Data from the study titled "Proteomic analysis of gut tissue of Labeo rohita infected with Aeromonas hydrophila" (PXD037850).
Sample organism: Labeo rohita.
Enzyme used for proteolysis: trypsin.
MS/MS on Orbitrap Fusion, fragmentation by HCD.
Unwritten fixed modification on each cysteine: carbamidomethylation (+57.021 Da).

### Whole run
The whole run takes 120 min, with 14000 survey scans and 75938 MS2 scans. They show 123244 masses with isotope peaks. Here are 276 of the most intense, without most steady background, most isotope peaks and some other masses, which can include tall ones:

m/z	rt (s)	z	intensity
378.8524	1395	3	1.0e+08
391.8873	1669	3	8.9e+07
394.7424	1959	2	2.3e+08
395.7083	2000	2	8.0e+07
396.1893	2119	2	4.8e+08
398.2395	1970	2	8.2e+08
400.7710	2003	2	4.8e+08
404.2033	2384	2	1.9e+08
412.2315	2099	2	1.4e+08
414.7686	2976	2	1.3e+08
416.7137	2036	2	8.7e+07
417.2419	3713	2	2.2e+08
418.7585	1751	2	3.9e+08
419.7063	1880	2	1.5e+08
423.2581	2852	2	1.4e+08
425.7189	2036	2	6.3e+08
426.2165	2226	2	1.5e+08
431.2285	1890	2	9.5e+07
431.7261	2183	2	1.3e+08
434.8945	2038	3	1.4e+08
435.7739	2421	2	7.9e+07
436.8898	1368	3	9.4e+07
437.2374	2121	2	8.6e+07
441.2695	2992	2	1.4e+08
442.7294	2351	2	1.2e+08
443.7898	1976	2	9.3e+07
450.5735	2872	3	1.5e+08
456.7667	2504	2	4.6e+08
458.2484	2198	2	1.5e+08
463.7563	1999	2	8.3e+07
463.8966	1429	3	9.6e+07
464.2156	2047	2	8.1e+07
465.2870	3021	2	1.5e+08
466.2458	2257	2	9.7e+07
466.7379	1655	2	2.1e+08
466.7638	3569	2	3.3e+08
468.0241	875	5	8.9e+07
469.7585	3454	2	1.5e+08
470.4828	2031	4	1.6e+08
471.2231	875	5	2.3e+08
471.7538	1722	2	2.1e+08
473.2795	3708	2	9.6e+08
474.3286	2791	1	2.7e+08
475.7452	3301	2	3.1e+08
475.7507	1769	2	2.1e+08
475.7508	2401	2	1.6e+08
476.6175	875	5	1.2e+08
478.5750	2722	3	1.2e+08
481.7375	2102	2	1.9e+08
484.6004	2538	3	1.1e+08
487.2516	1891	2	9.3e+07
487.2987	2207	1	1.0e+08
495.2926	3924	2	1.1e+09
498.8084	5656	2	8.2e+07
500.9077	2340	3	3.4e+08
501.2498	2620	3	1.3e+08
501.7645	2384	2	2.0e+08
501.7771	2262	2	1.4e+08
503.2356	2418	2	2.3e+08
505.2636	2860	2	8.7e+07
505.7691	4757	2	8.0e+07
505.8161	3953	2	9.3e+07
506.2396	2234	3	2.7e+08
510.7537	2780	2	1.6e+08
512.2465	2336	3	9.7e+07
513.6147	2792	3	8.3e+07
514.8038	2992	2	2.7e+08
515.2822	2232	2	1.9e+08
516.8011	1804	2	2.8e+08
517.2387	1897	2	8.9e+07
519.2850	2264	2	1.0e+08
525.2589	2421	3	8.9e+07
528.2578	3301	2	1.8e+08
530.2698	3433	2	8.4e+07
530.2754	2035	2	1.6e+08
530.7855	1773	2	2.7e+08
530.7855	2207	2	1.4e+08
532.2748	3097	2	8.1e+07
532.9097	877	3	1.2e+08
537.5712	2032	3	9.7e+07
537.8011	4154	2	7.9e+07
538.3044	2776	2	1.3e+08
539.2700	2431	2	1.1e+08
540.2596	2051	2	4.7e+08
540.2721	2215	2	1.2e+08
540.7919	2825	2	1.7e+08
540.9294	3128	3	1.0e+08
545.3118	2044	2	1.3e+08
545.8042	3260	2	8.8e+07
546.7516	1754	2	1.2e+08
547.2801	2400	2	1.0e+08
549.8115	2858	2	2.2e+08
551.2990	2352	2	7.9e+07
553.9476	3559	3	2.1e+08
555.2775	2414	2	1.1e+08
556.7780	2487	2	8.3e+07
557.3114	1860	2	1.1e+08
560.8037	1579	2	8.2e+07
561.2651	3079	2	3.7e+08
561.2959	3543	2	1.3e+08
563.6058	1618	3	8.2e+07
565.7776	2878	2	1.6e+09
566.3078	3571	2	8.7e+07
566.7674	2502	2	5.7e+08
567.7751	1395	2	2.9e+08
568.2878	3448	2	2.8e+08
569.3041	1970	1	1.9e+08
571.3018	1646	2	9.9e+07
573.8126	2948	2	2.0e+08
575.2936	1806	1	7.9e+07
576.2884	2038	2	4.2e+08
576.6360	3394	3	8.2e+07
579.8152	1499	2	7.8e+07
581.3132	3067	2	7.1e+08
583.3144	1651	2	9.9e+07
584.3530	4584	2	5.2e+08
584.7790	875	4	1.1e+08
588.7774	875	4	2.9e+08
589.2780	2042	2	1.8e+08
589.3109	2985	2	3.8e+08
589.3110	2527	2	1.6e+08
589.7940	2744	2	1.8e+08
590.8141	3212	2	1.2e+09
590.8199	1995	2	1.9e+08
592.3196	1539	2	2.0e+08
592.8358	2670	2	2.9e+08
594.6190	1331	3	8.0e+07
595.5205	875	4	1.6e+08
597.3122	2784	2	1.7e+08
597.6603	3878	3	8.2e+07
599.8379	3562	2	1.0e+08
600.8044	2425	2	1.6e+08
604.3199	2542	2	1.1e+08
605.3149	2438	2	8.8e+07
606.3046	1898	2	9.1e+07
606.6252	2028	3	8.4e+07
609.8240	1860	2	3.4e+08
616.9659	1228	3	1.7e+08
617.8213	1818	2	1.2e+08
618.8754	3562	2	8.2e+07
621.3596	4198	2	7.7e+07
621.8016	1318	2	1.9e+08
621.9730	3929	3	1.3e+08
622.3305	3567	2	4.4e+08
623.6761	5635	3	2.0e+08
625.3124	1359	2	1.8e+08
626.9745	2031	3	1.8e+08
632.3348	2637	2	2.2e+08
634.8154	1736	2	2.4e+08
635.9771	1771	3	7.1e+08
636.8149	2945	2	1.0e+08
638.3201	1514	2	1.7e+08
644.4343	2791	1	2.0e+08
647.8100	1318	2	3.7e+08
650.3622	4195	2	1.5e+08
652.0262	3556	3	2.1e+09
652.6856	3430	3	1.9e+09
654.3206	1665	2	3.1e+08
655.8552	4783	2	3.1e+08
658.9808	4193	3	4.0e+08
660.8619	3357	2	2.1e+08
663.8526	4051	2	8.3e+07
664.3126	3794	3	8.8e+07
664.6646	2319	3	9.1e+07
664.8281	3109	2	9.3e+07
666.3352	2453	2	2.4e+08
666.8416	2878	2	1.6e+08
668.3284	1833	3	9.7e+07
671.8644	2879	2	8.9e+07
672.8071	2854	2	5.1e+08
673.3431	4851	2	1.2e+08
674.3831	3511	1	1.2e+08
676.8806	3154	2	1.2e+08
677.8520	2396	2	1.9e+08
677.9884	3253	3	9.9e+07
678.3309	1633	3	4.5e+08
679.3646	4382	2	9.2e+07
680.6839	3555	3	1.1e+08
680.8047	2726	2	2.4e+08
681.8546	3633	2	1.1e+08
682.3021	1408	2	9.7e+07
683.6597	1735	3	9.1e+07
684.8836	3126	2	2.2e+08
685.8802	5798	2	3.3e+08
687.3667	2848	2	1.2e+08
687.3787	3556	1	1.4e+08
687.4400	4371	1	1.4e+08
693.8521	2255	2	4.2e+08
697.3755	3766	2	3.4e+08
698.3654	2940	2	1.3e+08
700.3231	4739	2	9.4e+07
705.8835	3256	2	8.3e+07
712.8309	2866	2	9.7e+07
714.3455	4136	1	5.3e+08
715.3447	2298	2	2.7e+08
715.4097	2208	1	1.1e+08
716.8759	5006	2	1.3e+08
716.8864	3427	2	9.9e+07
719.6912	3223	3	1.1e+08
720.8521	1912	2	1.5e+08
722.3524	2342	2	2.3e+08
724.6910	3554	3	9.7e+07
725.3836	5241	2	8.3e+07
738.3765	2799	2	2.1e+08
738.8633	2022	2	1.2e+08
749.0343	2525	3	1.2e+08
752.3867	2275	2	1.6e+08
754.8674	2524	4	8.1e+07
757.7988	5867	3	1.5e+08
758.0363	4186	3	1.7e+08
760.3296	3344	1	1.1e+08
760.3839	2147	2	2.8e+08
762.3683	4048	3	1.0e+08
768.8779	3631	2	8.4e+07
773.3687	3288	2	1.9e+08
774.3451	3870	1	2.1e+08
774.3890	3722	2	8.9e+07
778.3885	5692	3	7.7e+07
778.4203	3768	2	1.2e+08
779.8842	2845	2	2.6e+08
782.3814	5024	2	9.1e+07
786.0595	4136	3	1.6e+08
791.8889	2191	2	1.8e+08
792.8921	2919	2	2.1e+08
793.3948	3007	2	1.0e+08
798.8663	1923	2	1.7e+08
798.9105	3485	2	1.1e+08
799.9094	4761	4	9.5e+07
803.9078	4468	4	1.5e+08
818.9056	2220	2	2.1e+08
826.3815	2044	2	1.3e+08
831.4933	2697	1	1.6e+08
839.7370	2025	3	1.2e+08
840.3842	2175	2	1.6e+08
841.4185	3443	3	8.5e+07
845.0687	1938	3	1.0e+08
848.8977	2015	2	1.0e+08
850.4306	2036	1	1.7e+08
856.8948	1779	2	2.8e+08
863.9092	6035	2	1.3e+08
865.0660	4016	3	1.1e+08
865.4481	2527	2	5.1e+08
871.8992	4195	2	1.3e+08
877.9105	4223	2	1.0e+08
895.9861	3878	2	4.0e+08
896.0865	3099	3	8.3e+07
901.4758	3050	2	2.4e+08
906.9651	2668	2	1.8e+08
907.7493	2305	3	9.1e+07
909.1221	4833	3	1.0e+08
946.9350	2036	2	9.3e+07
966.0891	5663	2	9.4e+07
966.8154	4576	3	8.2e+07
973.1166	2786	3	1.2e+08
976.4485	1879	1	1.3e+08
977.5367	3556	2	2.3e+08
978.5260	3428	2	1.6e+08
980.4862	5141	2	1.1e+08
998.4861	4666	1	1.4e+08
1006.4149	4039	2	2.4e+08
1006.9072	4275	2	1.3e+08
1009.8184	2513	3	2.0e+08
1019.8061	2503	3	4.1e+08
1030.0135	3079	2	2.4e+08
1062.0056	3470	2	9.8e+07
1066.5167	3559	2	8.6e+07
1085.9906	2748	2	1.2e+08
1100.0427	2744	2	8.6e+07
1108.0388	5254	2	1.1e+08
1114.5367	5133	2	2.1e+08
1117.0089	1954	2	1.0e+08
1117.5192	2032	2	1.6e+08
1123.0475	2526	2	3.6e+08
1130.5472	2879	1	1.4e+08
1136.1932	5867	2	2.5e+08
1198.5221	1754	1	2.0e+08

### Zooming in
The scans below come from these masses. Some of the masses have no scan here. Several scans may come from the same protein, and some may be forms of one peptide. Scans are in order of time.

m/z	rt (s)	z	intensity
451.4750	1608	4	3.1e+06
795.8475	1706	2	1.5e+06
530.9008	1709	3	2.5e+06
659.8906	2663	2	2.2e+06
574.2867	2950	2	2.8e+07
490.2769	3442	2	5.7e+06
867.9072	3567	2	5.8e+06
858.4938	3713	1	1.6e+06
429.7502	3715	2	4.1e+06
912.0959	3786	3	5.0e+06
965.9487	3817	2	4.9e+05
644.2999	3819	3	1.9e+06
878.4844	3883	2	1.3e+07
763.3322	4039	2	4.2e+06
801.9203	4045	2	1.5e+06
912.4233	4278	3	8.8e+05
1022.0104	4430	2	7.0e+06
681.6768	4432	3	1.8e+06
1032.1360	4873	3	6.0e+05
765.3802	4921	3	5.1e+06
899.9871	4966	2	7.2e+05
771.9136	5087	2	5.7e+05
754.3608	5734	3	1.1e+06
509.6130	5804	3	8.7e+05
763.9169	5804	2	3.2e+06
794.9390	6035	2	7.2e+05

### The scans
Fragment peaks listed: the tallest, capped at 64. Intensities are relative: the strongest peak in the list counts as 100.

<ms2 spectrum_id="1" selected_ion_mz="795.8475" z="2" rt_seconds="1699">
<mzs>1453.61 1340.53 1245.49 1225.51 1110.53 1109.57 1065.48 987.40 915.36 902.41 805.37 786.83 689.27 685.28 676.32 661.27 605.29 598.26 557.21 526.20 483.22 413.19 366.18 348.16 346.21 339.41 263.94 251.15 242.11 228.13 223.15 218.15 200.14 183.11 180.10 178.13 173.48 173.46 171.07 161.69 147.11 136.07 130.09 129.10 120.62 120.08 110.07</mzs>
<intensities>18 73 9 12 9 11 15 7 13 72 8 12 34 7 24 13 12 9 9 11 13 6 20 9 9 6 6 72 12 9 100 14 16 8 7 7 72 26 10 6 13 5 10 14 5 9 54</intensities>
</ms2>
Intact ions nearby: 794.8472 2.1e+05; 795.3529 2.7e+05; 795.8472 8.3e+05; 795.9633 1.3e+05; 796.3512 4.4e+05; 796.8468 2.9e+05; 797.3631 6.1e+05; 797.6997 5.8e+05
Likeliest peptide: HIDCYPEAGSDQAK (almost certain)
From: alpha-glucosidase (ROHU_027176, A0A498MAV4)
Annotated peaks: imm(H) at 110.07, y1-18 at 129.10, y1-17 at 130.09, imm(Y) at 136.07, y1 at 147.11, y2-18 at 200.14, y2 at 218.15, a2 at 223.15, b2 at 251.15, y3 at 346.21, b3-18 at 348.16, b3 at 366.18, b4 at 526.20, internal-PEAGSD at 557.21, y6 at 605.29, y7 at 676.32, b5 at 689.27, prec-18(2+) at 786.83, y8 at 805.37, y9 at 902.41, b7 at 915.36, y10 at 1065.48, y11 at 1225.51, b11 at 1245.49, y12 at 1340.53, y13 at 1453.61

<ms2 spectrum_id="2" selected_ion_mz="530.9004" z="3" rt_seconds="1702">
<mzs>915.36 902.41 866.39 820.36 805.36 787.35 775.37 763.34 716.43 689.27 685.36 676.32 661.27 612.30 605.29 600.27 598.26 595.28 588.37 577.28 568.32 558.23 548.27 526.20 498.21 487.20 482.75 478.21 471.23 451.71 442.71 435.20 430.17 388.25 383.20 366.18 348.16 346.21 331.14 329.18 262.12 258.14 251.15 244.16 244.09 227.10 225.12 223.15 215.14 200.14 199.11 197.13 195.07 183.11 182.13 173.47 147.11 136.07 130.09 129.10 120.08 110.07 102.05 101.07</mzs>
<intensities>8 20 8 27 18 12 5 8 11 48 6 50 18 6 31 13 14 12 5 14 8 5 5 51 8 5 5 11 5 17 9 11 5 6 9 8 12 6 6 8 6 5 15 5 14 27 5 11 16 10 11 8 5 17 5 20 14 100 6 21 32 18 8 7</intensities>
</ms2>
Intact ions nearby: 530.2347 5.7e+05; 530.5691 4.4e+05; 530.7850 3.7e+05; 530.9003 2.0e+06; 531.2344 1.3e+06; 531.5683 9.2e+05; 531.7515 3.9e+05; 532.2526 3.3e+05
The same neutral mass as scan 1, at another charge and at about the same time. Recurring here: that scan's b5, b7, y1, y3, y6, y7, y8 and y9.
Likeliest peptide: HIDCYPEAGSDQAK (almost certain)
From: alpha-glucosidase (ROHU_027176, A0A498MAV4)
Annotated peaks: imm(Q) at 101.07, imm(E) at 102.05, imm(H) at 110.07, y1-18 at 129.10, y1-17 at 130.09, imm(Y) at 136.07, y1 at 147.11, internal-PE-28 at 199.11, y2-18 at 200.14, a2 at 223.15, internal-PE at 227.10, internal-DQ at 244.09, b2 at 251.15, y3-17 at 329.18, y3 at 346.21, b3-18 at 348.16, b3 at 366.18, y9-18(2+) at 442.71, y9(2+) at 451.71, a4 at 498.21, b4 at 526.20, y5 at 548.27, y6 at 605.29, a5 at 661.27, y7 at 676.32, b5 at 689.27, y8-18 at 787.35, y8 at 805.36, y9 at 902.41, b7 at 915.36

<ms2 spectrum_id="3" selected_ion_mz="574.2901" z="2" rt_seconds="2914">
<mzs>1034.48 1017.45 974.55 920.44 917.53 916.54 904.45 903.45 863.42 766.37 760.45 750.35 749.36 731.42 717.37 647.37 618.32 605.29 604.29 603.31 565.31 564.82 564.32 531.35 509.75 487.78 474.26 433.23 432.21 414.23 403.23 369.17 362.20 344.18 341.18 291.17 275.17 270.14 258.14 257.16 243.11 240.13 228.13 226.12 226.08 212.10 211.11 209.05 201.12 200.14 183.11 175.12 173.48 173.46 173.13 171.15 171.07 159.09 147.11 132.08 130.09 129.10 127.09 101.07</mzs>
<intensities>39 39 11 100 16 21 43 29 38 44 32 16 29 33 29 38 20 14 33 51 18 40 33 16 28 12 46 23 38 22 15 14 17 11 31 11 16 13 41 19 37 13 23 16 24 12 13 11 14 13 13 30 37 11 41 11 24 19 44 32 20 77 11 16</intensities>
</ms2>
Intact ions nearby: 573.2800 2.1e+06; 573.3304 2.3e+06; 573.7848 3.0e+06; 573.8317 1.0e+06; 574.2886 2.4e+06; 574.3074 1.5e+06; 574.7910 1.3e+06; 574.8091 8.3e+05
Likeliest peptide: INGPYEALDR (almost certain)
From: alpha-glucosidase (ROHU_027176, A0A498MAV4)
Annotated peaks: y1 at 175.12, a2 at 200.14, b2-17 at 211.11, b2 at 228.13, a3 at 257.16, y3 at 403.23, y7(2+) at 432.21, y4 at 474.26, y5 at 603.31, y6 at 766.37, y7 at 863.42, y8 at 920.44, y9-17 at 1017.45, y9 at 1034.48
Probably co-isolated: QTGVLTLAAGSK, charge 2, m/z 573.33; its peaks: y1 at 147.11, y3 at 291.17, y4 at 362.20, y5 at 433.23, y7 at 647.37, y8 at 760.45, y10 at 916.54

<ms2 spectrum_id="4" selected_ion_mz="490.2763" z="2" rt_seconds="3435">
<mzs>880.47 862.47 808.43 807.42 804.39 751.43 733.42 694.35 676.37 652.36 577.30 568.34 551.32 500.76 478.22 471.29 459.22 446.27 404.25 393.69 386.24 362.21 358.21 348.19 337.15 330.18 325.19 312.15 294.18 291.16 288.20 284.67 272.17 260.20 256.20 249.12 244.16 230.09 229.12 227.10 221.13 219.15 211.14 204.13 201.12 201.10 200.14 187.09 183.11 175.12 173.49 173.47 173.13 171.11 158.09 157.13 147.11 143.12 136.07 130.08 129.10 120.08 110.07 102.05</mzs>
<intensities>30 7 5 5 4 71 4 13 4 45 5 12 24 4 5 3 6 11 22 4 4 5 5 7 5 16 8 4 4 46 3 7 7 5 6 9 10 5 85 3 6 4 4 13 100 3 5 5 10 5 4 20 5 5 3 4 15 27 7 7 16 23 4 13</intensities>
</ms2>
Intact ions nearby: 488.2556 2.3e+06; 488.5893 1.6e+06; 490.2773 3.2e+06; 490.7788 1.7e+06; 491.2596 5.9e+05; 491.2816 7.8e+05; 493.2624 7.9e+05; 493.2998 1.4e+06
Likeliest peptide: VEVTFLSGK (almost certain)
From: alpha-glucosidase (ROHU_027176, A0A498MAV4)
Annotated peaks: imm(E) at 102.05, imm(F) at 120.08, y1-18 at 129.10, y1-17 at 130.08, y1 at 147.11, a2 at 201.12, y2 at 204.13, internal-TF-28 at 221.13, b2 at 229.12, internal-TF at 249.12, y3 at 291.16, internal-VTF-18 at 330.18, internal-VTF at 348.19, internal-TFL at 362.21, y4-18 at 386.24, y4 at 404.25, y5 at 551.32, y6 at 652.36, y7-18 at 733.42, y7 at 751.43, y8-18 at 862.47, y8 at 880.47

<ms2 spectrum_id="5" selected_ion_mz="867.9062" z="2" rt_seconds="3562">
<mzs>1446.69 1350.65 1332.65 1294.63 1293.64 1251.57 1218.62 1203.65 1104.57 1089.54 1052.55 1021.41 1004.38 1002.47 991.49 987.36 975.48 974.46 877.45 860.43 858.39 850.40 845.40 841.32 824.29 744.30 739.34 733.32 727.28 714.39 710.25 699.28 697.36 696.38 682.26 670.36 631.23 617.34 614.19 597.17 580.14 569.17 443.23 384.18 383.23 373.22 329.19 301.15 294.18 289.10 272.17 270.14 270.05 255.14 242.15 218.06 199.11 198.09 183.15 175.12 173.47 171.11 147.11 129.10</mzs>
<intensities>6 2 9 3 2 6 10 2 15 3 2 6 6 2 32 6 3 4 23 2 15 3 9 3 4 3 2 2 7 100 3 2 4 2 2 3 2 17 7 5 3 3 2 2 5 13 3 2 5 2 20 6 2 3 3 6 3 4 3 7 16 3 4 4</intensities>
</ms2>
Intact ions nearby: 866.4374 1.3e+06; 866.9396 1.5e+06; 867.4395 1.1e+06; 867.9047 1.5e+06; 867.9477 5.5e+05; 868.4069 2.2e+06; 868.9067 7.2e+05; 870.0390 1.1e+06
Likeliest peptide: GCANNNLNYPPFTPR (almost certain)
From: alpha-glucosidase (ROHU_027176, A0A498MAV4)
Annotated peaks: internal-TP-28 at 171.11, y1 at 175.12, internal-TP at 199.11, b2 at 218.06, y2-17 at 255.14, y2 at 272.17, b3 at 289.10, y3 at 373.22, internal-PPFT at 443.23, b6-17 at 614.19, y5 at 617.34, y6-18 at 696.38, y6-17 at 697.36, y6 at 714.39, b7-17 at 727.28, b7 at 744.30, b8-17 at 841.32, y7-17 at 860.43, y7 at 877.45, y8-17 at 974.46, y8 at 991.49, b9-17 at 1004.38, b9 at 1021.41, y9 at 1104.57, y10 at 1218.62, y11 at 1332.65, y12 at 1446.69

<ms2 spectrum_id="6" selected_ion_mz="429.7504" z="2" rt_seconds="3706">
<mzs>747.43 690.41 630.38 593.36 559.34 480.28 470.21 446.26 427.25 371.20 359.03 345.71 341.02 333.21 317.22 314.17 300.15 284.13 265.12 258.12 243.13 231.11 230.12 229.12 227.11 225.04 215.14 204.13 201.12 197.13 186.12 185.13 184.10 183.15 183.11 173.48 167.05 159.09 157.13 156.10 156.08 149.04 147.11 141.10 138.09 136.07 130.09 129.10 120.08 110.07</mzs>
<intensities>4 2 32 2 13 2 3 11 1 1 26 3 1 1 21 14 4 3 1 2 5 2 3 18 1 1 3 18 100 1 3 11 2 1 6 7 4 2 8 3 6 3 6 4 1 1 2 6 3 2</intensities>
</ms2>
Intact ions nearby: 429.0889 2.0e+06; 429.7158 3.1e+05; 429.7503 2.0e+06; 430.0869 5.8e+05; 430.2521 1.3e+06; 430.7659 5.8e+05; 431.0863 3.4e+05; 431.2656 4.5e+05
Likeliest peptide: DLALELGK (almost certain)
From: alpha-glucosidase (ROHU_027176, A0A498MAV4)
Annotated peaks: y1-18 at 129.10, y1-17 at 130.09, y1 at 147.11, internal-LA-28 at 157.13, internal-LA at 185.13, y2-18 at 186.12, a2 at 201.12, y2 at 204.13, internal-LE-28 at 215.14, b2 at 229.12, internal-LE at 243.13, b3 at 300.15, internal-ALE at 314.17, y3 at 317.22, y4 at 446.26, y5 at 559.34, y6 at 630.38

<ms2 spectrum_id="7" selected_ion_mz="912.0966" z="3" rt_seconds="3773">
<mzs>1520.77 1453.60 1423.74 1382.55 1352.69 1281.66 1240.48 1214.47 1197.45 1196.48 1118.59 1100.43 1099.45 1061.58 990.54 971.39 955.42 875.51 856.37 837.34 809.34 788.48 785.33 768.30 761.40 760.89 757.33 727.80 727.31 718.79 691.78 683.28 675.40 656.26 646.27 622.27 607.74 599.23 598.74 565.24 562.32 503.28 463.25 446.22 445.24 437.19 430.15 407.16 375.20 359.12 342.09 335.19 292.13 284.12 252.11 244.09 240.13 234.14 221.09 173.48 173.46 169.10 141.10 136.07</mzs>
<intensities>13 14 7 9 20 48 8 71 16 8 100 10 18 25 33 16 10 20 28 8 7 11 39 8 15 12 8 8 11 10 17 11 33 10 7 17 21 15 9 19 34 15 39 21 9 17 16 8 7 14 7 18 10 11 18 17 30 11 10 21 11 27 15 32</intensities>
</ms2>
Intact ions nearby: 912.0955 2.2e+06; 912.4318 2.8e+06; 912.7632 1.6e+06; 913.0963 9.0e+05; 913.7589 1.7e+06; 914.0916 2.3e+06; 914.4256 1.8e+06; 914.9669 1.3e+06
Likeliest peptide: NHNAQGYADQDPAAYGADSLLVQTSK (almost certain)
From: alpha-glucosidase (ROHU_027176, A0A498MAV4)
Annotated peaks: imm(Y) at 136.07, internal-PA-28 at 141.10, internal-PA at 169.10, internal-GY at 221.09, y2 at 234.14, internal-PAA at 240.13, internal-DQ at 244.09, b2 at 252.11, internal-DPA at 284.12, internal-GYA at 292.13, y3 at 335.19, internal-DQD at 359.12, internal-GYAD at 407.16, internal-ADQD at 430.15, b4 at 437.19, y4-18 at 445.24, y4-17 at 446.22, y4 at 463.25, y5 at 562.32, b5 at 565.24, b11-18(2+) at 598.74, b11-17(2+) at 599.23, b11(2+) at 607.74, b6 at 622.27, b12(2+) at 656.26, y6 at 675.40, b13(2+) at 691.78, b14-17(2+) at 718.79, b14(2+) at 727.31, a7 at 757.33, y15(2+) at 760.89, y15(2+) iso1 at 761.40, b7-17 at 768.30, b7 at 785.33, y7 at 788.48, b16(2+) at 837.34, b8 at 856.37, y8 at 875.51, b9 at 971.39, y9 at 990.54, y10 at 1061.58, b10 at 1099.45, y11 at 1118.59, b11-18 at 1196.48, b11-17 at 1197.45, b11 at 1214.47, y12 at 1281.66, y13 at 1352.69, b13 at 1382.55, y14 at 1423.74, b14 at 1453.60, y15 at 1520.77

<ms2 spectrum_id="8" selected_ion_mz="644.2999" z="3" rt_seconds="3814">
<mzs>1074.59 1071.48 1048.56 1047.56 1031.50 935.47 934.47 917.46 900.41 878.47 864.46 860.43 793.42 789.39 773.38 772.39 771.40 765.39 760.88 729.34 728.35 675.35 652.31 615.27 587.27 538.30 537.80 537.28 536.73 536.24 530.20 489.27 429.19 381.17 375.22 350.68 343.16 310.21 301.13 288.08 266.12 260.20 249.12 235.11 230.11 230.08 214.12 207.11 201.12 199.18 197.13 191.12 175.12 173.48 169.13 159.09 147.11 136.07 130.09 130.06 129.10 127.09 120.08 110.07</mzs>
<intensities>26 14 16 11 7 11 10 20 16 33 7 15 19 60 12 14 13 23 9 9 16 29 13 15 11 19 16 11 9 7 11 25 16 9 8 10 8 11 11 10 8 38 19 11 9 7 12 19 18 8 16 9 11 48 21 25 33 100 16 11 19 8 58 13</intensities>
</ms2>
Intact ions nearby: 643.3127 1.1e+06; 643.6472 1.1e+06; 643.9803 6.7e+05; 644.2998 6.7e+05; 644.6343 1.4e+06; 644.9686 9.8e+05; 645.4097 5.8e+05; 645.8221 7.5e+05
Likeliest peptide: YAGHWLGDNGANWNDIK (almost certain)
From: alpha-glucosidase (ROHU_027176, A0A498MAV4)
Annotated peaks: imm(H) at 110.07, y1-18 at 129.10, y1-17 at 130.09, imm(Y) at 136.07, y1 at 147.11, imm(W) at 159.09, a2 at 207.11, internal-DN at 230.08, b2 at 235.11, y2 at 260.20, internal-NW at 301.13, internal-NDI at 343.16, y3 at 375.22, internal-GHW at 381.17, b4 at 429.19, y4 at 489.27, internal-NWND at 530.20, b10(2+) at 536.24, b10(2+) iso1 at 536.73, a5 at 587.27, b5 at 615.27, y5 at 675.35, b6 at 728.35, y6 at 789.39, y7 at 860.43, b8 at 900.41, y8 at 917.46, y9 at 1031.50, b10 at 1071.48
Probably co-isolated: VNPVLLDYAQR, charge 2, m/z 644.36; its peaks: y1 at 175.12, b2 at 214.12, y4 at 537.28, y5 at 652.31, y6 at 765.39, y7 at 878.47, y9 at 1074.59

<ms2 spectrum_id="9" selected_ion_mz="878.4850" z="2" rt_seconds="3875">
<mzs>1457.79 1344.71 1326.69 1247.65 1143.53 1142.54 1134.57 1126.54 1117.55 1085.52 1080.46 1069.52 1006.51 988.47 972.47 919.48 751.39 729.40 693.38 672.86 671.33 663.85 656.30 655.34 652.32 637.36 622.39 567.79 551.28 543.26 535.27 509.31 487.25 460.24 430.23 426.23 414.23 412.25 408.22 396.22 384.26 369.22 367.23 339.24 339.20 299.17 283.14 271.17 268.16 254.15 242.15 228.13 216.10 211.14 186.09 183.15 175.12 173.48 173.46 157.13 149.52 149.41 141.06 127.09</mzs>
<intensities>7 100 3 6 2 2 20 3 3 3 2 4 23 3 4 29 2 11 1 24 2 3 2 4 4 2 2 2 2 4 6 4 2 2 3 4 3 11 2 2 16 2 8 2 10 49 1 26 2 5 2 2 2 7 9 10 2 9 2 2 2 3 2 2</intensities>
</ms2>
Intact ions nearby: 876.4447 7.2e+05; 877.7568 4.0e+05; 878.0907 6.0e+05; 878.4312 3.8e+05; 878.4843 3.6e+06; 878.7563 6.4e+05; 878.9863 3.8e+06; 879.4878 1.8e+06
Likeliest peptide: GGAILPIQSPAVTTTSSR (almost certain)
From: alpha-glucosidase (ROHU_027176, A0A498MAV4)
Annotated peaks: y1 at 175.12, internal-LP-28 at 183.15, b3 at 186.09, internal-LP at 211.14, internal-QS at 216.10, internal-IQ at 242.15, internal-PAV at 268.16, a4 at 271.17, b4 at 299.17, internal-PIQ at 339.20, a5 at 384.26, b5 at 412.25, internal-PIQS at 426.23, y9(2+) at 460.24, b6 at 509.31, y5 at 551.28, y11(2+) at 567.79, b7 at 622.39, y6 at 652.32, y13-18(2+) at 663.85, y13(2+) at 672.86, y14(2+) at 729.40, y7 at 751.39, y9 at 919.48, y10 at 1006.51, y11-17 at 1117.55, y11 at 1134.57, y12 at 1247.65, y13-18 at 1326.69, y13 at 1344.71, y14 at 1457.79

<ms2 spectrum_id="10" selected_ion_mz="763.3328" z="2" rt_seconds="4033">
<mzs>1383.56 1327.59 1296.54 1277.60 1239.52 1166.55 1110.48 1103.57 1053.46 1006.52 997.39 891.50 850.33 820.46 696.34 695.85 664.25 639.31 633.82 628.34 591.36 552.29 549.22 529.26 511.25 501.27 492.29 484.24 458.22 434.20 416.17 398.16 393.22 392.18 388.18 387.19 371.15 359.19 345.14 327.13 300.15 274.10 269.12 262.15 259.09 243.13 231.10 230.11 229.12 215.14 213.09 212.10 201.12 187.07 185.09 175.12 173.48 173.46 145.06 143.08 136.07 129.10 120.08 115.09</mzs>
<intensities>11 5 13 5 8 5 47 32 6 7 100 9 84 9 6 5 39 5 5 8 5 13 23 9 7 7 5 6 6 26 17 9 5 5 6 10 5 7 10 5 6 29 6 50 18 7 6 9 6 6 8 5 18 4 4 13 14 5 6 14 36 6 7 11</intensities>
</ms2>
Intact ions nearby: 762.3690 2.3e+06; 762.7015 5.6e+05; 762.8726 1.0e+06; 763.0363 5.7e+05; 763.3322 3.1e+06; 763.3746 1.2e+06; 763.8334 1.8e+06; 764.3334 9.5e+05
Likeliest peptide: AASGELFWDDGDSR (almost certain)
From: alpha-glucosidase (ROHU_027176, A0A498MAV4)
Annotated peaks: a2 at 115.09, imm(F) at 120.08, b2 at 143.08, internal-SG at 145.06, y1 at 175.12, internal-GE at 187.07, b3-18 at 212.10, internal-EL-28 at 215.14, b3 at 230.11, internal-EL at 243.13, y2 at 262.15, b4-18 at 269.12, internal-SGE at 274.10, internal-GEL at 300.15, internal-ASGE at 345.14, internal-SGEL at 387.19, a5 at 388.18, b5-18 at 398.16, b5 at 416.17, y4 at 434.20, a6 at 501.27, b6-18 at 511.25, b6 at 529.26, y5 at 549.22, y6 at 664.25, y7 at 850.33, y8 at 997.39, y9 at 1110.48, y10 at 1239.52, y11 at 1296.54, y12 at 1383.56

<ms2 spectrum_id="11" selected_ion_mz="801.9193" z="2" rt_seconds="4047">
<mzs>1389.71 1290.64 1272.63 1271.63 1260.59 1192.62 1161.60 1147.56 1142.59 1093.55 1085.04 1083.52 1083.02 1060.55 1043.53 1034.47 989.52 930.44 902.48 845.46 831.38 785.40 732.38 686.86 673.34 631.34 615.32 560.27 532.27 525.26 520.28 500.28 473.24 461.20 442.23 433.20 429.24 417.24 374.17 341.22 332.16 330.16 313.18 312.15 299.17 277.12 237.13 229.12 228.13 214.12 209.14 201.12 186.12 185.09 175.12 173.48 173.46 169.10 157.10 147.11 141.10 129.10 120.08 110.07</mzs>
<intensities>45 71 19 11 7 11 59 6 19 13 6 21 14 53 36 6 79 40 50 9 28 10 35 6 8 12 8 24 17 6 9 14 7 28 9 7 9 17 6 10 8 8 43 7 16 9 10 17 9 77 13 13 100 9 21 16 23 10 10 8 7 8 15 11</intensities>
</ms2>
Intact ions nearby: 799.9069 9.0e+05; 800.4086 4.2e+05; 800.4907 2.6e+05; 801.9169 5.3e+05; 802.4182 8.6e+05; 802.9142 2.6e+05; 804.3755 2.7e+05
Likeliest peptide: NVVETASGITVDIER (almost certain)
From: alpha-glucosidase (ROHU_027176, A0A498MAV4)
Annotated peaks: y1 at 175.12, a2 at 186.12, internal-TV at 201.12, b2 at 214.12, internal-VE at 229.12, internal-VET-18 at 312.15, b3 at 313.18, internal-VET at 330.16, y3 at 417.24, b4 at 442.23, b5-18 at 525.26, y4 at 532.27, y5 at 631.34, y6 at 732.38, y7 at 845.46, y8 at 902.48, y9 at 989.52, y10-17 at 1043.53, y10 at 1060.55, y11 at 1161.60, y12-18 at 1272.63, y12 at 1290.64, y13 at 1389.71

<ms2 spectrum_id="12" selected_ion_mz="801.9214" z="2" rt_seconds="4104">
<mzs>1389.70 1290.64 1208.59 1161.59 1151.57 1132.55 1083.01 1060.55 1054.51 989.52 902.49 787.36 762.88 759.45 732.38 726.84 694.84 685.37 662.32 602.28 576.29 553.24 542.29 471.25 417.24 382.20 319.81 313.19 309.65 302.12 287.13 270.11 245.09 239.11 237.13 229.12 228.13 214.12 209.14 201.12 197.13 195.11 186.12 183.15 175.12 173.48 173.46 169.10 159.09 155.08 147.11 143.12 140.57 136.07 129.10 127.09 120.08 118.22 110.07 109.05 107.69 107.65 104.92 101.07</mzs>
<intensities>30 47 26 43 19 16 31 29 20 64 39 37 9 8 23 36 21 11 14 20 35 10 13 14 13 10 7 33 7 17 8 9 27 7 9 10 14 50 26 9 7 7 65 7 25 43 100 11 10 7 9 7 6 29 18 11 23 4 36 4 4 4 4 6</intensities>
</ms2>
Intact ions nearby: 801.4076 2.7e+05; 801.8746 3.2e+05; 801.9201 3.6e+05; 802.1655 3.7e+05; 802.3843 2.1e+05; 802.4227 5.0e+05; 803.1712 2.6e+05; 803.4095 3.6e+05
The same precursor as scan 11. Recurring here: scan 11's y3, y6, y8, y9, y10, y11, y12 and y13.
Likeliest peptide: NVVETASGITVDIER (almost certain)
From: alpha-glucosidase (ROHU_027176, A0A498MAV4)
Annotated peaks: y1 at 175.12, a2 at 186.12, b2 at 214.12, y2-17 at 287.13, b3 at 313.19, y3 at 417.24, y6 at 732.38, y8 at 902.49, y9 at 989.52, y10 at 1060.55, y11 at 1161.59, y12 at 1290.64, y13 at 1389.70

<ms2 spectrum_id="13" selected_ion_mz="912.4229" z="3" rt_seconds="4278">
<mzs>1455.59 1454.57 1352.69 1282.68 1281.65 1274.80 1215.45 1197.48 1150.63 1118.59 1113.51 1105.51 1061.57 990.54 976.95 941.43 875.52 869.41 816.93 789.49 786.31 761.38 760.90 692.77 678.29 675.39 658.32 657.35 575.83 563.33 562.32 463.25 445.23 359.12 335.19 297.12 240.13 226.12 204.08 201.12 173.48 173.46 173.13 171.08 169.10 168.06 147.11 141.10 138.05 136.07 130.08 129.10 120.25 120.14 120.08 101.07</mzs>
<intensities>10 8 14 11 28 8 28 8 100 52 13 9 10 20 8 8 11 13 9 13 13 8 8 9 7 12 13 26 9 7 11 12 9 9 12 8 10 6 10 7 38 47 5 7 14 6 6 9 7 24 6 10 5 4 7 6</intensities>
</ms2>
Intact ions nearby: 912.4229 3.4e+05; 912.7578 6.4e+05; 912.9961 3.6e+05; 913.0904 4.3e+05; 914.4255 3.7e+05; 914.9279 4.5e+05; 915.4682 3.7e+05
Compared with scan 7, the neutral mass is about 0.98 Da heavier. Shared peaks include that scan's y6, y8, y9, y10, y11, y12, y13 and y15(2+). Moved by the same mass: scan 7's b7 to 786.31, b11 to 1215.45, b14 to 1454.57.
Likeliest peptide: N(+0.98)HNAQGYADQDPAAYGADSLLVQTSK (more likely than not); NHN(+0.98)AQGYADQDPAAYGADSLLVQTSK (less likely); NHNAQ(+0.98)GYADQDPAAYGADSLLVQTSK (less likely)
From: alpha-glucosidase (ROHU_027176, A0A498MAV4)
Annotated peaks (best match): imm(Q) at 101.07, y1-18 at 129.10, y1-17 at 130.08, imm(Y) at 136.07, y1 at 147.11, y3 at 335.19, internal-DQD at 359.12, y4-18 at 445.23, y4 at 463.25, y5 at 562.32, y6 at 675.39, y15(2+) at 760.90, b7 at 786.31, y8 at 875.52, y9 at 990.54, y10 at 1061.57, y11 at 1118.59, b11-18 at 1197.48, b11 at 1215.45, y12 at 1281.65, y13 at 1352.69, b14 at 1454.57

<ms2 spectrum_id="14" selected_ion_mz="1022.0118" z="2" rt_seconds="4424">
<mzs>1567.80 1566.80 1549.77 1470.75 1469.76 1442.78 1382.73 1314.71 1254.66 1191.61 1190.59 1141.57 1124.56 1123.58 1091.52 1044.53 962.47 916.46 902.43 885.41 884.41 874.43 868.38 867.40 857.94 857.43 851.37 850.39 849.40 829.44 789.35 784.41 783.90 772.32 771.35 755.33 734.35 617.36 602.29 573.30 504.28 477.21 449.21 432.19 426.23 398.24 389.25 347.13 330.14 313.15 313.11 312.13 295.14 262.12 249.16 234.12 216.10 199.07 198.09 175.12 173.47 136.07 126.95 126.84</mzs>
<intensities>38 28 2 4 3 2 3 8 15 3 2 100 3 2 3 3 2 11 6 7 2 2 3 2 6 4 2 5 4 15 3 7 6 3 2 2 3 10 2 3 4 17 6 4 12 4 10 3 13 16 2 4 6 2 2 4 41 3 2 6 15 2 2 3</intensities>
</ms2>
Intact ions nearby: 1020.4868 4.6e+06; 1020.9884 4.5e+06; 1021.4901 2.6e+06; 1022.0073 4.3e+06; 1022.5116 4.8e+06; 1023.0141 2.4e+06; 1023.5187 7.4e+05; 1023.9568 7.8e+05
Likeliest peptide: NTNFPSQLPQSPDIDTLR (almost certain)
From: alpha-glucosidase (ROHU_027176, A0A498MAV4)
Annotated peaks: y1 at 175.12, b2-18 at 198.09, b2-17 at 199.07, b2 at 216.10, internal-NF-28 at 234.12, internal-NF at 262.12, internal-PSQ-18 at 295.14, b3-18 at 312.13, b3-17 at 313.11, internal-PSQ at 313.15, b3 at 330.14, y3 at 389.25, internal-PSQL at 426.23, a4 at 449.21, b4 at 477.21, y4 at 504.28, y5 at 617.36, b7-17 at 772.32, y14(2+) at 783.90, y14(2+) iso1 at 784.41, b7 at 789.35, y7 at 829.44, y15(2+) at 857.43, a8 at 874.43, b8-18 at 884.41, b8-17 at 885.41, b8 at 902.43, y8 at 916.46, y9 at 1044.53, y10-17 at 1124.56, y10 at 1141.57, y11 at 1254.66, y13 at 1469.76, y13 iso1 at 1470.75, y14-17 at 1549.77, y14 at 1566.80, y14 iso1 at 1567.80

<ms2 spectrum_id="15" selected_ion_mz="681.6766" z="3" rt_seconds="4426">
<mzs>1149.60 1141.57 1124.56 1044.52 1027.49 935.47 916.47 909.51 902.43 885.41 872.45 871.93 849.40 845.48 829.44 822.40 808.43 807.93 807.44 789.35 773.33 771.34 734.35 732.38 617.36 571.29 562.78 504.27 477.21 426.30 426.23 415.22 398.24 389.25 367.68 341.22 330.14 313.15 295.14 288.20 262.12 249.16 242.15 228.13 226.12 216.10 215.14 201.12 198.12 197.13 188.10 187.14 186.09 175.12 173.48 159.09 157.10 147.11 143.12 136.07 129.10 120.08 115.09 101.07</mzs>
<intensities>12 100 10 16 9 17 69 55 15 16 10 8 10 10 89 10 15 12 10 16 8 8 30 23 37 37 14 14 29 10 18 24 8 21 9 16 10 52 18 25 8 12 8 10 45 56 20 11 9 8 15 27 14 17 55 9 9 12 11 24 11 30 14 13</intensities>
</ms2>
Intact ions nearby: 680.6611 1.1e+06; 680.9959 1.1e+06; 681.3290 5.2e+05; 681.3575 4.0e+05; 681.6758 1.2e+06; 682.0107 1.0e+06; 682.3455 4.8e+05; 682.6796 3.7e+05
The same neutral mass as scan 14, in a different charge state and at about the same time. Recurring here: that scan's y1, y3, y4, y5, y7, y8, y9 and y10.
Likeliest peptide: NTNFPSQLPQSPDIDTLR (almost certain)
From: alpha-glucosidase (ROHU_027176, A0A498MAV4)
Annotated peaks: imm(Q) at 101.07, imm(F) at 120.08, y1 at 175.12, internal-TL-28 at 187.14, a2 at 188.10, internal-TL-18 at 197.13, internal-PQ-28 at 198.12, internal-TL at 215.14, b2 at 216.10, internal-PQ at 226.12, internal-QL at 242.15, internal-NF at 262.12, y2 at 288.20, internal-PSQ-18 at 295.14, internal-PSQ at 313.15, b3 at 330.14, y3 at 389.25, y7(2+) at 415.22, internal-PSQL at 426.23, b4 at 477.21, y4 at 504.27, y10-17(2+) at 562.78, y10(2+) at 571.29, y5 at 617.36, y6 at 732.38, b7-18 at 771.34, b7 at 789.35, y7 at 829.44, b8-17 at 885.41, b8 at 902.43, y8 at 916.47, y9-17 at 1027.49, y9 at 1044.52, y10-17 at 1124.56, y10 at 1141.57

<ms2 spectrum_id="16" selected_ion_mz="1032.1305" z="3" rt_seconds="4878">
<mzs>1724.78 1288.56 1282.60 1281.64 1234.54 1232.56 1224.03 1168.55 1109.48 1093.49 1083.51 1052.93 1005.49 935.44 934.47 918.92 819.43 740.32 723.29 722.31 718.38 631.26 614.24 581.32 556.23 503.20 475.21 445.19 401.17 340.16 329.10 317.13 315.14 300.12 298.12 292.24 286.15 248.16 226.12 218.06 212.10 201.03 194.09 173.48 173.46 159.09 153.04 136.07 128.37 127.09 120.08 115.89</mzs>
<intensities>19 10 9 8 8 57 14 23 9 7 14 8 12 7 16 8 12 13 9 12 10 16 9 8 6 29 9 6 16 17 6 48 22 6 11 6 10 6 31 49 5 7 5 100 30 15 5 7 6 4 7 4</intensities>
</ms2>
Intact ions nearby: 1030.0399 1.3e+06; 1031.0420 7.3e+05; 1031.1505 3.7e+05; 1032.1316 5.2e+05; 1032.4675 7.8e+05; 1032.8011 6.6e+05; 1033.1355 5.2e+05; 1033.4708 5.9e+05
Likeliest peptide: GCVWQPSDTPNQPWCIYADTHGYITK (almost certain)
From: alpha-glucosidase (ROHU_027176, A0A498MAV4)
Annotated peaks: imm(Y) at 136.07, imm(W) at 159.09, internal-PN at 212.10, b2 at 218.06, internal-QP at 226.12, y2 at 248.16, internal-VW at 286.15, internal-WQ at 315.14, b3 at 317.13, internal-PNQ at 340.16, internal-PSDT at 401.17, b4 at 503.20, y5 at 581.32, b5-17 at 614.24, b5 at 631.26, y6 at 718.38, y7 at 819.43, y9 at 1005.49, y10 at 1168.55, y21-17(2+) at 1224.03, y21(2+) at 1232.56, y11 at 1281.64, y14 at 1724.78

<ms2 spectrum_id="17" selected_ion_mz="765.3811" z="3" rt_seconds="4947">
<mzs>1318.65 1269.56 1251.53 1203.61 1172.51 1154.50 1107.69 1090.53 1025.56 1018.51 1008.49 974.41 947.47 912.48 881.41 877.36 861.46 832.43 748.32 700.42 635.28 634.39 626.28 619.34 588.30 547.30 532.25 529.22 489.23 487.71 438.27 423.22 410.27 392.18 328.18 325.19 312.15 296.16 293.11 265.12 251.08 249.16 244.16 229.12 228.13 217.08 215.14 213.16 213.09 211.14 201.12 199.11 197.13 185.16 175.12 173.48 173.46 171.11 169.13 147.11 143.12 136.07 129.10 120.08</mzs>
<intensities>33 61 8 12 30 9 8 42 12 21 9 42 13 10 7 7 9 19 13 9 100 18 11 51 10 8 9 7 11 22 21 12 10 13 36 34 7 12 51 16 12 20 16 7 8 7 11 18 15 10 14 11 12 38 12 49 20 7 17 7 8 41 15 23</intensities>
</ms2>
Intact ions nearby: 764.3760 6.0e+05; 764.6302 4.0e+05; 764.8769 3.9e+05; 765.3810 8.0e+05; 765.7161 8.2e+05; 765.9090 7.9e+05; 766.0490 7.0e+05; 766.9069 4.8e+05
Likeliest peptide: YEVPVPLNLPPTPETDENNR (almost certain)
From: alpha-glucosidase (ROHU_027176, A0A498MAV4)
Annotated peaks: imm(Y) at 136.07, y1 at 175.12, a2 at 265.12, b2 at 293.11, internal-PPT at 296.16, internal-PLN at 325.19, b3 at 392.18, internal-PLNL at 438.27, y8(2+) at 487.71, b4 at 489.23, y9-18(2+) at 529.22, y4 at 532.25, b5 at 588.30, y11-18(2+) at 626.28, internal-PVPLNL at 634.39, y11(2+) at 635.28, y6 at 748.32, y7 at 877.36, b8 at 912.48, y8 at 974.41, b9 at 1025.56, y10-18 at 1154.50, y10 at 1172.51, y11 at 1269.56

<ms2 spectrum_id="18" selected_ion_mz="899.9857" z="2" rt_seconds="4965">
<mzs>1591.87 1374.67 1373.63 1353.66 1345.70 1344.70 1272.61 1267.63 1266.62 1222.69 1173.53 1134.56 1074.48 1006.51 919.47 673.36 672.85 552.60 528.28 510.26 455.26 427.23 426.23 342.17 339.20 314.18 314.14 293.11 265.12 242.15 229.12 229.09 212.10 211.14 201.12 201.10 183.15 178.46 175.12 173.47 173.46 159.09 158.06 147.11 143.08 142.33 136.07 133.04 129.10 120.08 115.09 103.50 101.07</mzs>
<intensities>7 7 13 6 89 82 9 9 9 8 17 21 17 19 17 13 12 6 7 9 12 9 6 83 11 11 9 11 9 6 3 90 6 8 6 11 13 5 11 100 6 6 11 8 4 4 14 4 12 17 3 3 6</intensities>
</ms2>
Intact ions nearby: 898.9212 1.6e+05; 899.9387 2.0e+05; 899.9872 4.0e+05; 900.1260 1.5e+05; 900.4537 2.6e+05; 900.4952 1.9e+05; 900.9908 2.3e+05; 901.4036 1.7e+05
Likeliest peptide: (+43.01)-GGAILPIQSPAVTTTSSR (about even)
From: alpha-glucosidase (ROHU_027176, A0A498MAV4), if the peptide is right
Annotated peaks: imm(Q) at 101.07, b2 at 158.06, y1 at 175.12, internal-LP-28 at 183.15, a3 at 201.10, internal-VT at 201.12, internal-LP at 211.14, b3 at 229.09, internal-IQ at 242.15, a4 at 314.18, b4 at 342.17, internal-PIQS at 426.23, b5 at 455.26, y13(2+) at 672.85, y13(2+) iso1 at 673.36, y9 at 919.47, y10 at 1006.51, y11 at 1134.56, y13 at 1344.70, y13 iso1 at 1345.70

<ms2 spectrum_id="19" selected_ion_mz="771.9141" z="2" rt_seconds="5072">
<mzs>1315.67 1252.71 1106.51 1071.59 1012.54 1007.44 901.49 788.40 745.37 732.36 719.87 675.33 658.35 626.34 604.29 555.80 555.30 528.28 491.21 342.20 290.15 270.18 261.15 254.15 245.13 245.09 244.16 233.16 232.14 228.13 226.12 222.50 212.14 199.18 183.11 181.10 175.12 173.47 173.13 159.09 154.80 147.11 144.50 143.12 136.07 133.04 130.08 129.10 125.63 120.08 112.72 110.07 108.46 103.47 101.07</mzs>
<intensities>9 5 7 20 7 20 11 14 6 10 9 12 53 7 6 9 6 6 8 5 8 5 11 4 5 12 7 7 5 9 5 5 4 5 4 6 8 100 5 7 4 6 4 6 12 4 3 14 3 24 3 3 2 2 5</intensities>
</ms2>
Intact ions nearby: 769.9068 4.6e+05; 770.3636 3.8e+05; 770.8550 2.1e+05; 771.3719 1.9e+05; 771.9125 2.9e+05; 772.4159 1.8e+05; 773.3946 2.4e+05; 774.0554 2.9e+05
Likeliest peptide: LNPM(+15.99)GLLIALDDNK (almost certain)
From: alpha-glucosidase (ROHU_027176, A0A498MAV4)
Annotated peaks: y1-18 at 129.10, y1-17 at 130.08, y1 at 147.11, b2 at 228.13, y2 at 261.15, y4 at 491.21, y5 at 604.29, y12-64(2+) at 626.34, y12(2+) at 658.35, y6 at 675.33, y7 at 788.40, y8 at 901.49, y10 at 1071.59, y12 at 1315.67

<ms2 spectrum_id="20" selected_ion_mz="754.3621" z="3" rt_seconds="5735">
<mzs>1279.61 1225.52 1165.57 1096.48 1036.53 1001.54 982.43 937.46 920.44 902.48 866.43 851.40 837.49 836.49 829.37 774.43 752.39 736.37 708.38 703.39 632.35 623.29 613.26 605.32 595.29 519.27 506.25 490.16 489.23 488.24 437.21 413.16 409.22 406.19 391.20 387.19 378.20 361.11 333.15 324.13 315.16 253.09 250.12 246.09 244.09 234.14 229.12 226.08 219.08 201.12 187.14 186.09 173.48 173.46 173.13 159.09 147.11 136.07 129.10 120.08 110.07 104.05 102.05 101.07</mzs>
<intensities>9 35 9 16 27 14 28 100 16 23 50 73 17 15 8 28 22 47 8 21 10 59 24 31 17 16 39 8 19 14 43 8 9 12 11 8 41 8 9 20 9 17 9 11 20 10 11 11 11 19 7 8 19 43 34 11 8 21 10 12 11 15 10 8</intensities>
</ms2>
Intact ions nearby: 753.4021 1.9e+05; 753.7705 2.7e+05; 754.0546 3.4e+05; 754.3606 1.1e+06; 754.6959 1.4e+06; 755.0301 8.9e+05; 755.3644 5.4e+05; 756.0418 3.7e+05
Likeliest peptide: HDALWIDMNEVANFVQGSSK (almost certain)
From: alpha-glucosidase (ROHU_027176, A0A498MAV4)
Annotated peaks: imm(Q) at 101.07, imm(E) at 102.05, imm(M) at 104.05, imm(H) at 110.07, imm(F) at 120.08, y1-18 at 129.10, y1 at 147.11, imm(W) at 159.09, internal-AN at 186.09, internal-NE-18 at 226.08, internal-ID at 229.12, y2 at 234.14, internal-NE at 244.09, internal-MN at 246.09, b2 at 253.09, b3 at 324.13, internal-ANF at 333.15, internal-DMN at 361.11, y4 at 378.20, a4 at 409.22, b4 at 437.21, y5-18 at 488.24, y5-17 at 489.23, internal-DMNE at 490.16, y5 at 506.25, a5 at 595.29, y6 at 605.32, b10(2+) at 613.26, b5 at 623.29, a6 at 708.38, b6 at 736.37, y7 at 752.39, b7 at 851.40, y8 at 866.43, y9-17 at 920.44, y9 at 937.46, b8 at 982.43, y10 at 1036.53, b9 at 1096.48, y11 at 1165.57, b10 at 1225.52, y12 at 1279.61
Probably co-isolated: SINPDEAVAYGAAVQAAILSGDK, charge 3, m/z 754.05; its peaks: b2 at 201.12, b3 at 315.16, y4 at 406.19, y5 at 519.27, y6 at 632.35, y7 at 703.39, y8 at 774.43

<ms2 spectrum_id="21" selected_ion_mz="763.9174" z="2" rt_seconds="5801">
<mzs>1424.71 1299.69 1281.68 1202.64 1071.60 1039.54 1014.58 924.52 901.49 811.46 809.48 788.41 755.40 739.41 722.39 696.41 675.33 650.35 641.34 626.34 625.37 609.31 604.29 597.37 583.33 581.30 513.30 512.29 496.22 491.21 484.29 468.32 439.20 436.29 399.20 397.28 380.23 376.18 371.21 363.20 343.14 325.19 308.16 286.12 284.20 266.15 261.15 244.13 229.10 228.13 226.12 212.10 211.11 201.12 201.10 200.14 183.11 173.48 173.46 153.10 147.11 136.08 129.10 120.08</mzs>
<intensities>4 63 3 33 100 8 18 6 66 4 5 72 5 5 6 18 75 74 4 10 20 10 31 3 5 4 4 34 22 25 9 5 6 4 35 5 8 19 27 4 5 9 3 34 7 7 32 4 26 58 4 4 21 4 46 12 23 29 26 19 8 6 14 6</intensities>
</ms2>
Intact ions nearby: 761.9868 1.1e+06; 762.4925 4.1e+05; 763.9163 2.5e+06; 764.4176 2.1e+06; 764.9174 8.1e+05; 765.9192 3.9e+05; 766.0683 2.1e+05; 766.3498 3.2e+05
Relative to scan 19, this peptide measures about 15.99 Da lighter. Shared peaks include scan 19's y1, y2, y4, y5, y6, y7, y8 and y10. Shifted by that mass, divided by the ion's charge: scan 19's y12 to 1299.69, y12(2+) to 650.35.
Likeliest peptide: LNPMGLLIALDDNK (almost certain)
From: alpha-glucosidase (ROHU_027176, A0A498MAV4)
Annotated peaks: y1-18 at 129.10, y1 at 147.11, a2 at 200.14, internal-PM-28 at 201.10, b2-17 at 211.11, internal-NP at 212.10, b2 at 228.13, internal-PM at 229.10, y2-17 at 244.13, y2 at 261.15, internal-GLL at 284.20, internal-PMG at 286.12, b3-17 at 308.16, b3 at 325.19, internal-NPM at 343.14, y3 at 376.18, internal-GLLI at 397.28, internal-PMGL at 399.20, b4-17 at 439.20, y4 at 491.21, b5-17 at 496.22, internal-PMGLL at 512.29, y5 at 604.29, b6-17 at 609.31, internal-PMGLLI at 625.37, y12-18(2+) at 641.34, y12(2+) at 650.35, y6 at 675.33, b7-17 at 722.39, b7 at 739.41, prec-17(2+) at 755.40, y7 at 788.41, y8 at 901.49, y9 at 1014.58, y10 at 1071.60, y11 at 1202.64, y12-18 at 1281.68, y12 at 1299.69

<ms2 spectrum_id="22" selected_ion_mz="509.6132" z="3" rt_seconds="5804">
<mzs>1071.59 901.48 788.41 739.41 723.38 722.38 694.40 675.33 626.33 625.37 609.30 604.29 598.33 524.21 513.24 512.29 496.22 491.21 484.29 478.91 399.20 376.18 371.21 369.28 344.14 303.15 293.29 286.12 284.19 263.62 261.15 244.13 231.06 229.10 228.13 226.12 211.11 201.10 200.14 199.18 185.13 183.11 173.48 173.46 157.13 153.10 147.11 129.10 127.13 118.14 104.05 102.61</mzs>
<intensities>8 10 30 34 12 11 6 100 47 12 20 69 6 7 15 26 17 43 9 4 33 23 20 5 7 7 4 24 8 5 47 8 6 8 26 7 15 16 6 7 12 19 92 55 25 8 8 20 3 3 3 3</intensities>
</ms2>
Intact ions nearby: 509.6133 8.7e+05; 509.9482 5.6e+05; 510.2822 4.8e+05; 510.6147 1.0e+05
The same neutral mass as scan 21, in a different charge state and at about the same time. Shared peaks include that scan's y1, y2, y3, y4, y5, y6, y7 and y10.
Likeliest peptide: LNPMGLLIALDDNK (almost certain)
From: alpha-glucosidase (ROHU_027176, A0A498MAV4)
Annotated peaks: imm(M) at 104.05, y1-18 at 129.10, y1 at 147.11, internal-IA-28 at 157.13, internal-IA at 185.13, a2 at 200.14, internal-PM-28 at 201.10, b2-17 at 211.11, b2 at 228.13, internal-PM at 229.10, internal-DD at 231.06, y2-17 at 244.13, y2 at 261.15, internal-GLL at 284.19, internal-PMG at 286.12, internal-LDD at 344.14, y3 at 376.18, internal-PMGL at 399.20, y4 at 491.21, b5-17 at 496.22, internal-PMGLL at 512.29, b5 at 513.24, a6 at 598.33, y5 at 604.29, b6-17 at 609.30, internal-PMGLLI at 625.37, b6 at 626.33, y6 at 675.33, b7-17 at 722.38, b7 at 739.41, y7 at 788.41, y10 at 1071.59

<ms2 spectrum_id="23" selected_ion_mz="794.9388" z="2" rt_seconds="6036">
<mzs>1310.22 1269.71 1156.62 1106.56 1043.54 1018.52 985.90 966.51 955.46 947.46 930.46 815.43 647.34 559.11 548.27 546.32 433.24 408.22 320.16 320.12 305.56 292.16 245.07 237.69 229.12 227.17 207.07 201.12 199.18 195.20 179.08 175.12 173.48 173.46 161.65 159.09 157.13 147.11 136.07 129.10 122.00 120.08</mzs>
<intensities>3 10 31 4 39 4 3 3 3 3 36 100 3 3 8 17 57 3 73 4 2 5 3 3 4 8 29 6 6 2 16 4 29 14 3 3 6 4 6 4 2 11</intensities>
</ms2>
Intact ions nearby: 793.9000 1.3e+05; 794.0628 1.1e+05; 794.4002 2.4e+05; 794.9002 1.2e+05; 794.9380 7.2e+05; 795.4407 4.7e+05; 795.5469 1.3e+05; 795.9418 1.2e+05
Likeliest peptide: (+43.01)-YIIILDPAVSTGQR (highly likely)
From: alpha-glucosidase (ROHU_027176, A0A498MAV4)
Annotated peaks: imm(Y) at 136.07, y1 at 175.12, a1 at 179.08, internal-II-28 at 199.18, internal-LD-28 at 201.12, b1 at 207.07, internal-II at 227.17, internal-LD at 229.12, a2 at 292.16, b2 at 320.16, y8(2+) at 408.22, b3 at 433.24, b4 at 546.32, y5 at 548.27, y6 at 647.34, y8 at 815.43, y9 at 930.46, y10 at 1043.54, y11 at 1156.62, y12 at 1269.71

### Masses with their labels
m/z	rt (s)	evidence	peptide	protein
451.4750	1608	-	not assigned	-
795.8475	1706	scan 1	HIDCYPEAGSDQAK	alpha-glucosidase (A0A498MAV4)
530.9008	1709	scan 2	HIDCYPEAGSDQAK	alpha-glucosidase (A0A498MAV4)
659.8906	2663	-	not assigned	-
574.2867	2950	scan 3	INGPYEALDR	alpha-glucosidase (A0A498MAV4)
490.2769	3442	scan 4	VEVTFLSGK	alpha-glucosidase (A0A498MAV4)
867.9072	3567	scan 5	GCANNNLNYPPFTPR	alpha-glucosidase (A0A498MAV4)
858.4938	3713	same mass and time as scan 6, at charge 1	DLALELGK	alpha-glucosidase (A0A498MAV4)
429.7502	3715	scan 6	DLALELGK	alpha-glucosidase (A0A498MAV4)
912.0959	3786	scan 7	NHNAQGYADQDPAAYGADSLLVQTSK	alpha-glucosidase (A0A498MAV4)
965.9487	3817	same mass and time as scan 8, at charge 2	YAGHWLGDNGANWNDIK	alpha-glucosidase (A0A498MAV4)
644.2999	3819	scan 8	YAGHWLGDNGANWNDIK	alpha-glucosidase (A0A498MAV4)
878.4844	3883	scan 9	GGAILPIQSPAVTTTSSR	alpha-glucosidase (A0A498MAV4)
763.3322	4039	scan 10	AASGELFWDDGDSR	alpha-glucosidase (A0A498MAV4)
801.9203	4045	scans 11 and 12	NVVETASGITVDIER	alpha-glucosidase (A0A498MAV4)
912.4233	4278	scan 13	N(+0.98)HNAQGYADQDPAAYGADSLLVQTSK (site uncertain)	alpha-glucosidase (A0A498MAV4)
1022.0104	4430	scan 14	NTNFPSQLPQSPDIDTLR	alpha-glucosidase (A0A498MAV4)
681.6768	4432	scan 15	NTNFPSQLPQSPDIDTLR	alpha-glucosidase (A0A498MAV4)
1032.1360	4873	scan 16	GCVWQPSDTPNQPWCIYADTHGYITK	alpha-glucosidase (A0A498MAV4)
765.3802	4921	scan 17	YEVPVPLNLPPTPETDENNR	alpha-glucosidase (A0A498MAV4)
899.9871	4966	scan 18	(+43.01)-GGAILPIQSPAVTTTSSR (only a guess)	alpha-glucosidase (A0A498MAV4), if the peptide is right
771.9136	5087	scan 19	LNPM(+15.99)GLLIALDDNK	alpha-glucosidase (A0A498MAV4)
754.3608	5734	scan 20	HDALWIDMNEVANFVQGSSK	alpha-glucosidase (A0A498MAV4)
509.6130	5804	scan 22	LNPMGLLIALDDNK	alpha-glucosidase (A0A498MAV4)
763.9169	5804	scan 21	LNPMGLLIALDDNK	alpha-glucosidase (A0A498MAV4)
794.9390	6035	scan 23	(+43.01)-YIIILDPAVSTGQR	alpha-glucosidase (A0A498MAV4)

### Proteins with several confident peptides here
- Scans 1, 2, 3, 4, 5, 6, 7, 8, 9, 10, 11, 12, 13, 14, 15, 16, 17, 19, 20, 21, 22 and 23: 16 peptides of alpha-glucosidase (ROHU_027176, A0A498MAV4). These scans cover residues 409-432, 485-519, 583-599, 647-672, 779-824, 900-907, 922-935, 940-1007 and 1021-1040 of its 1794 residues. Scan 18 may belong here too.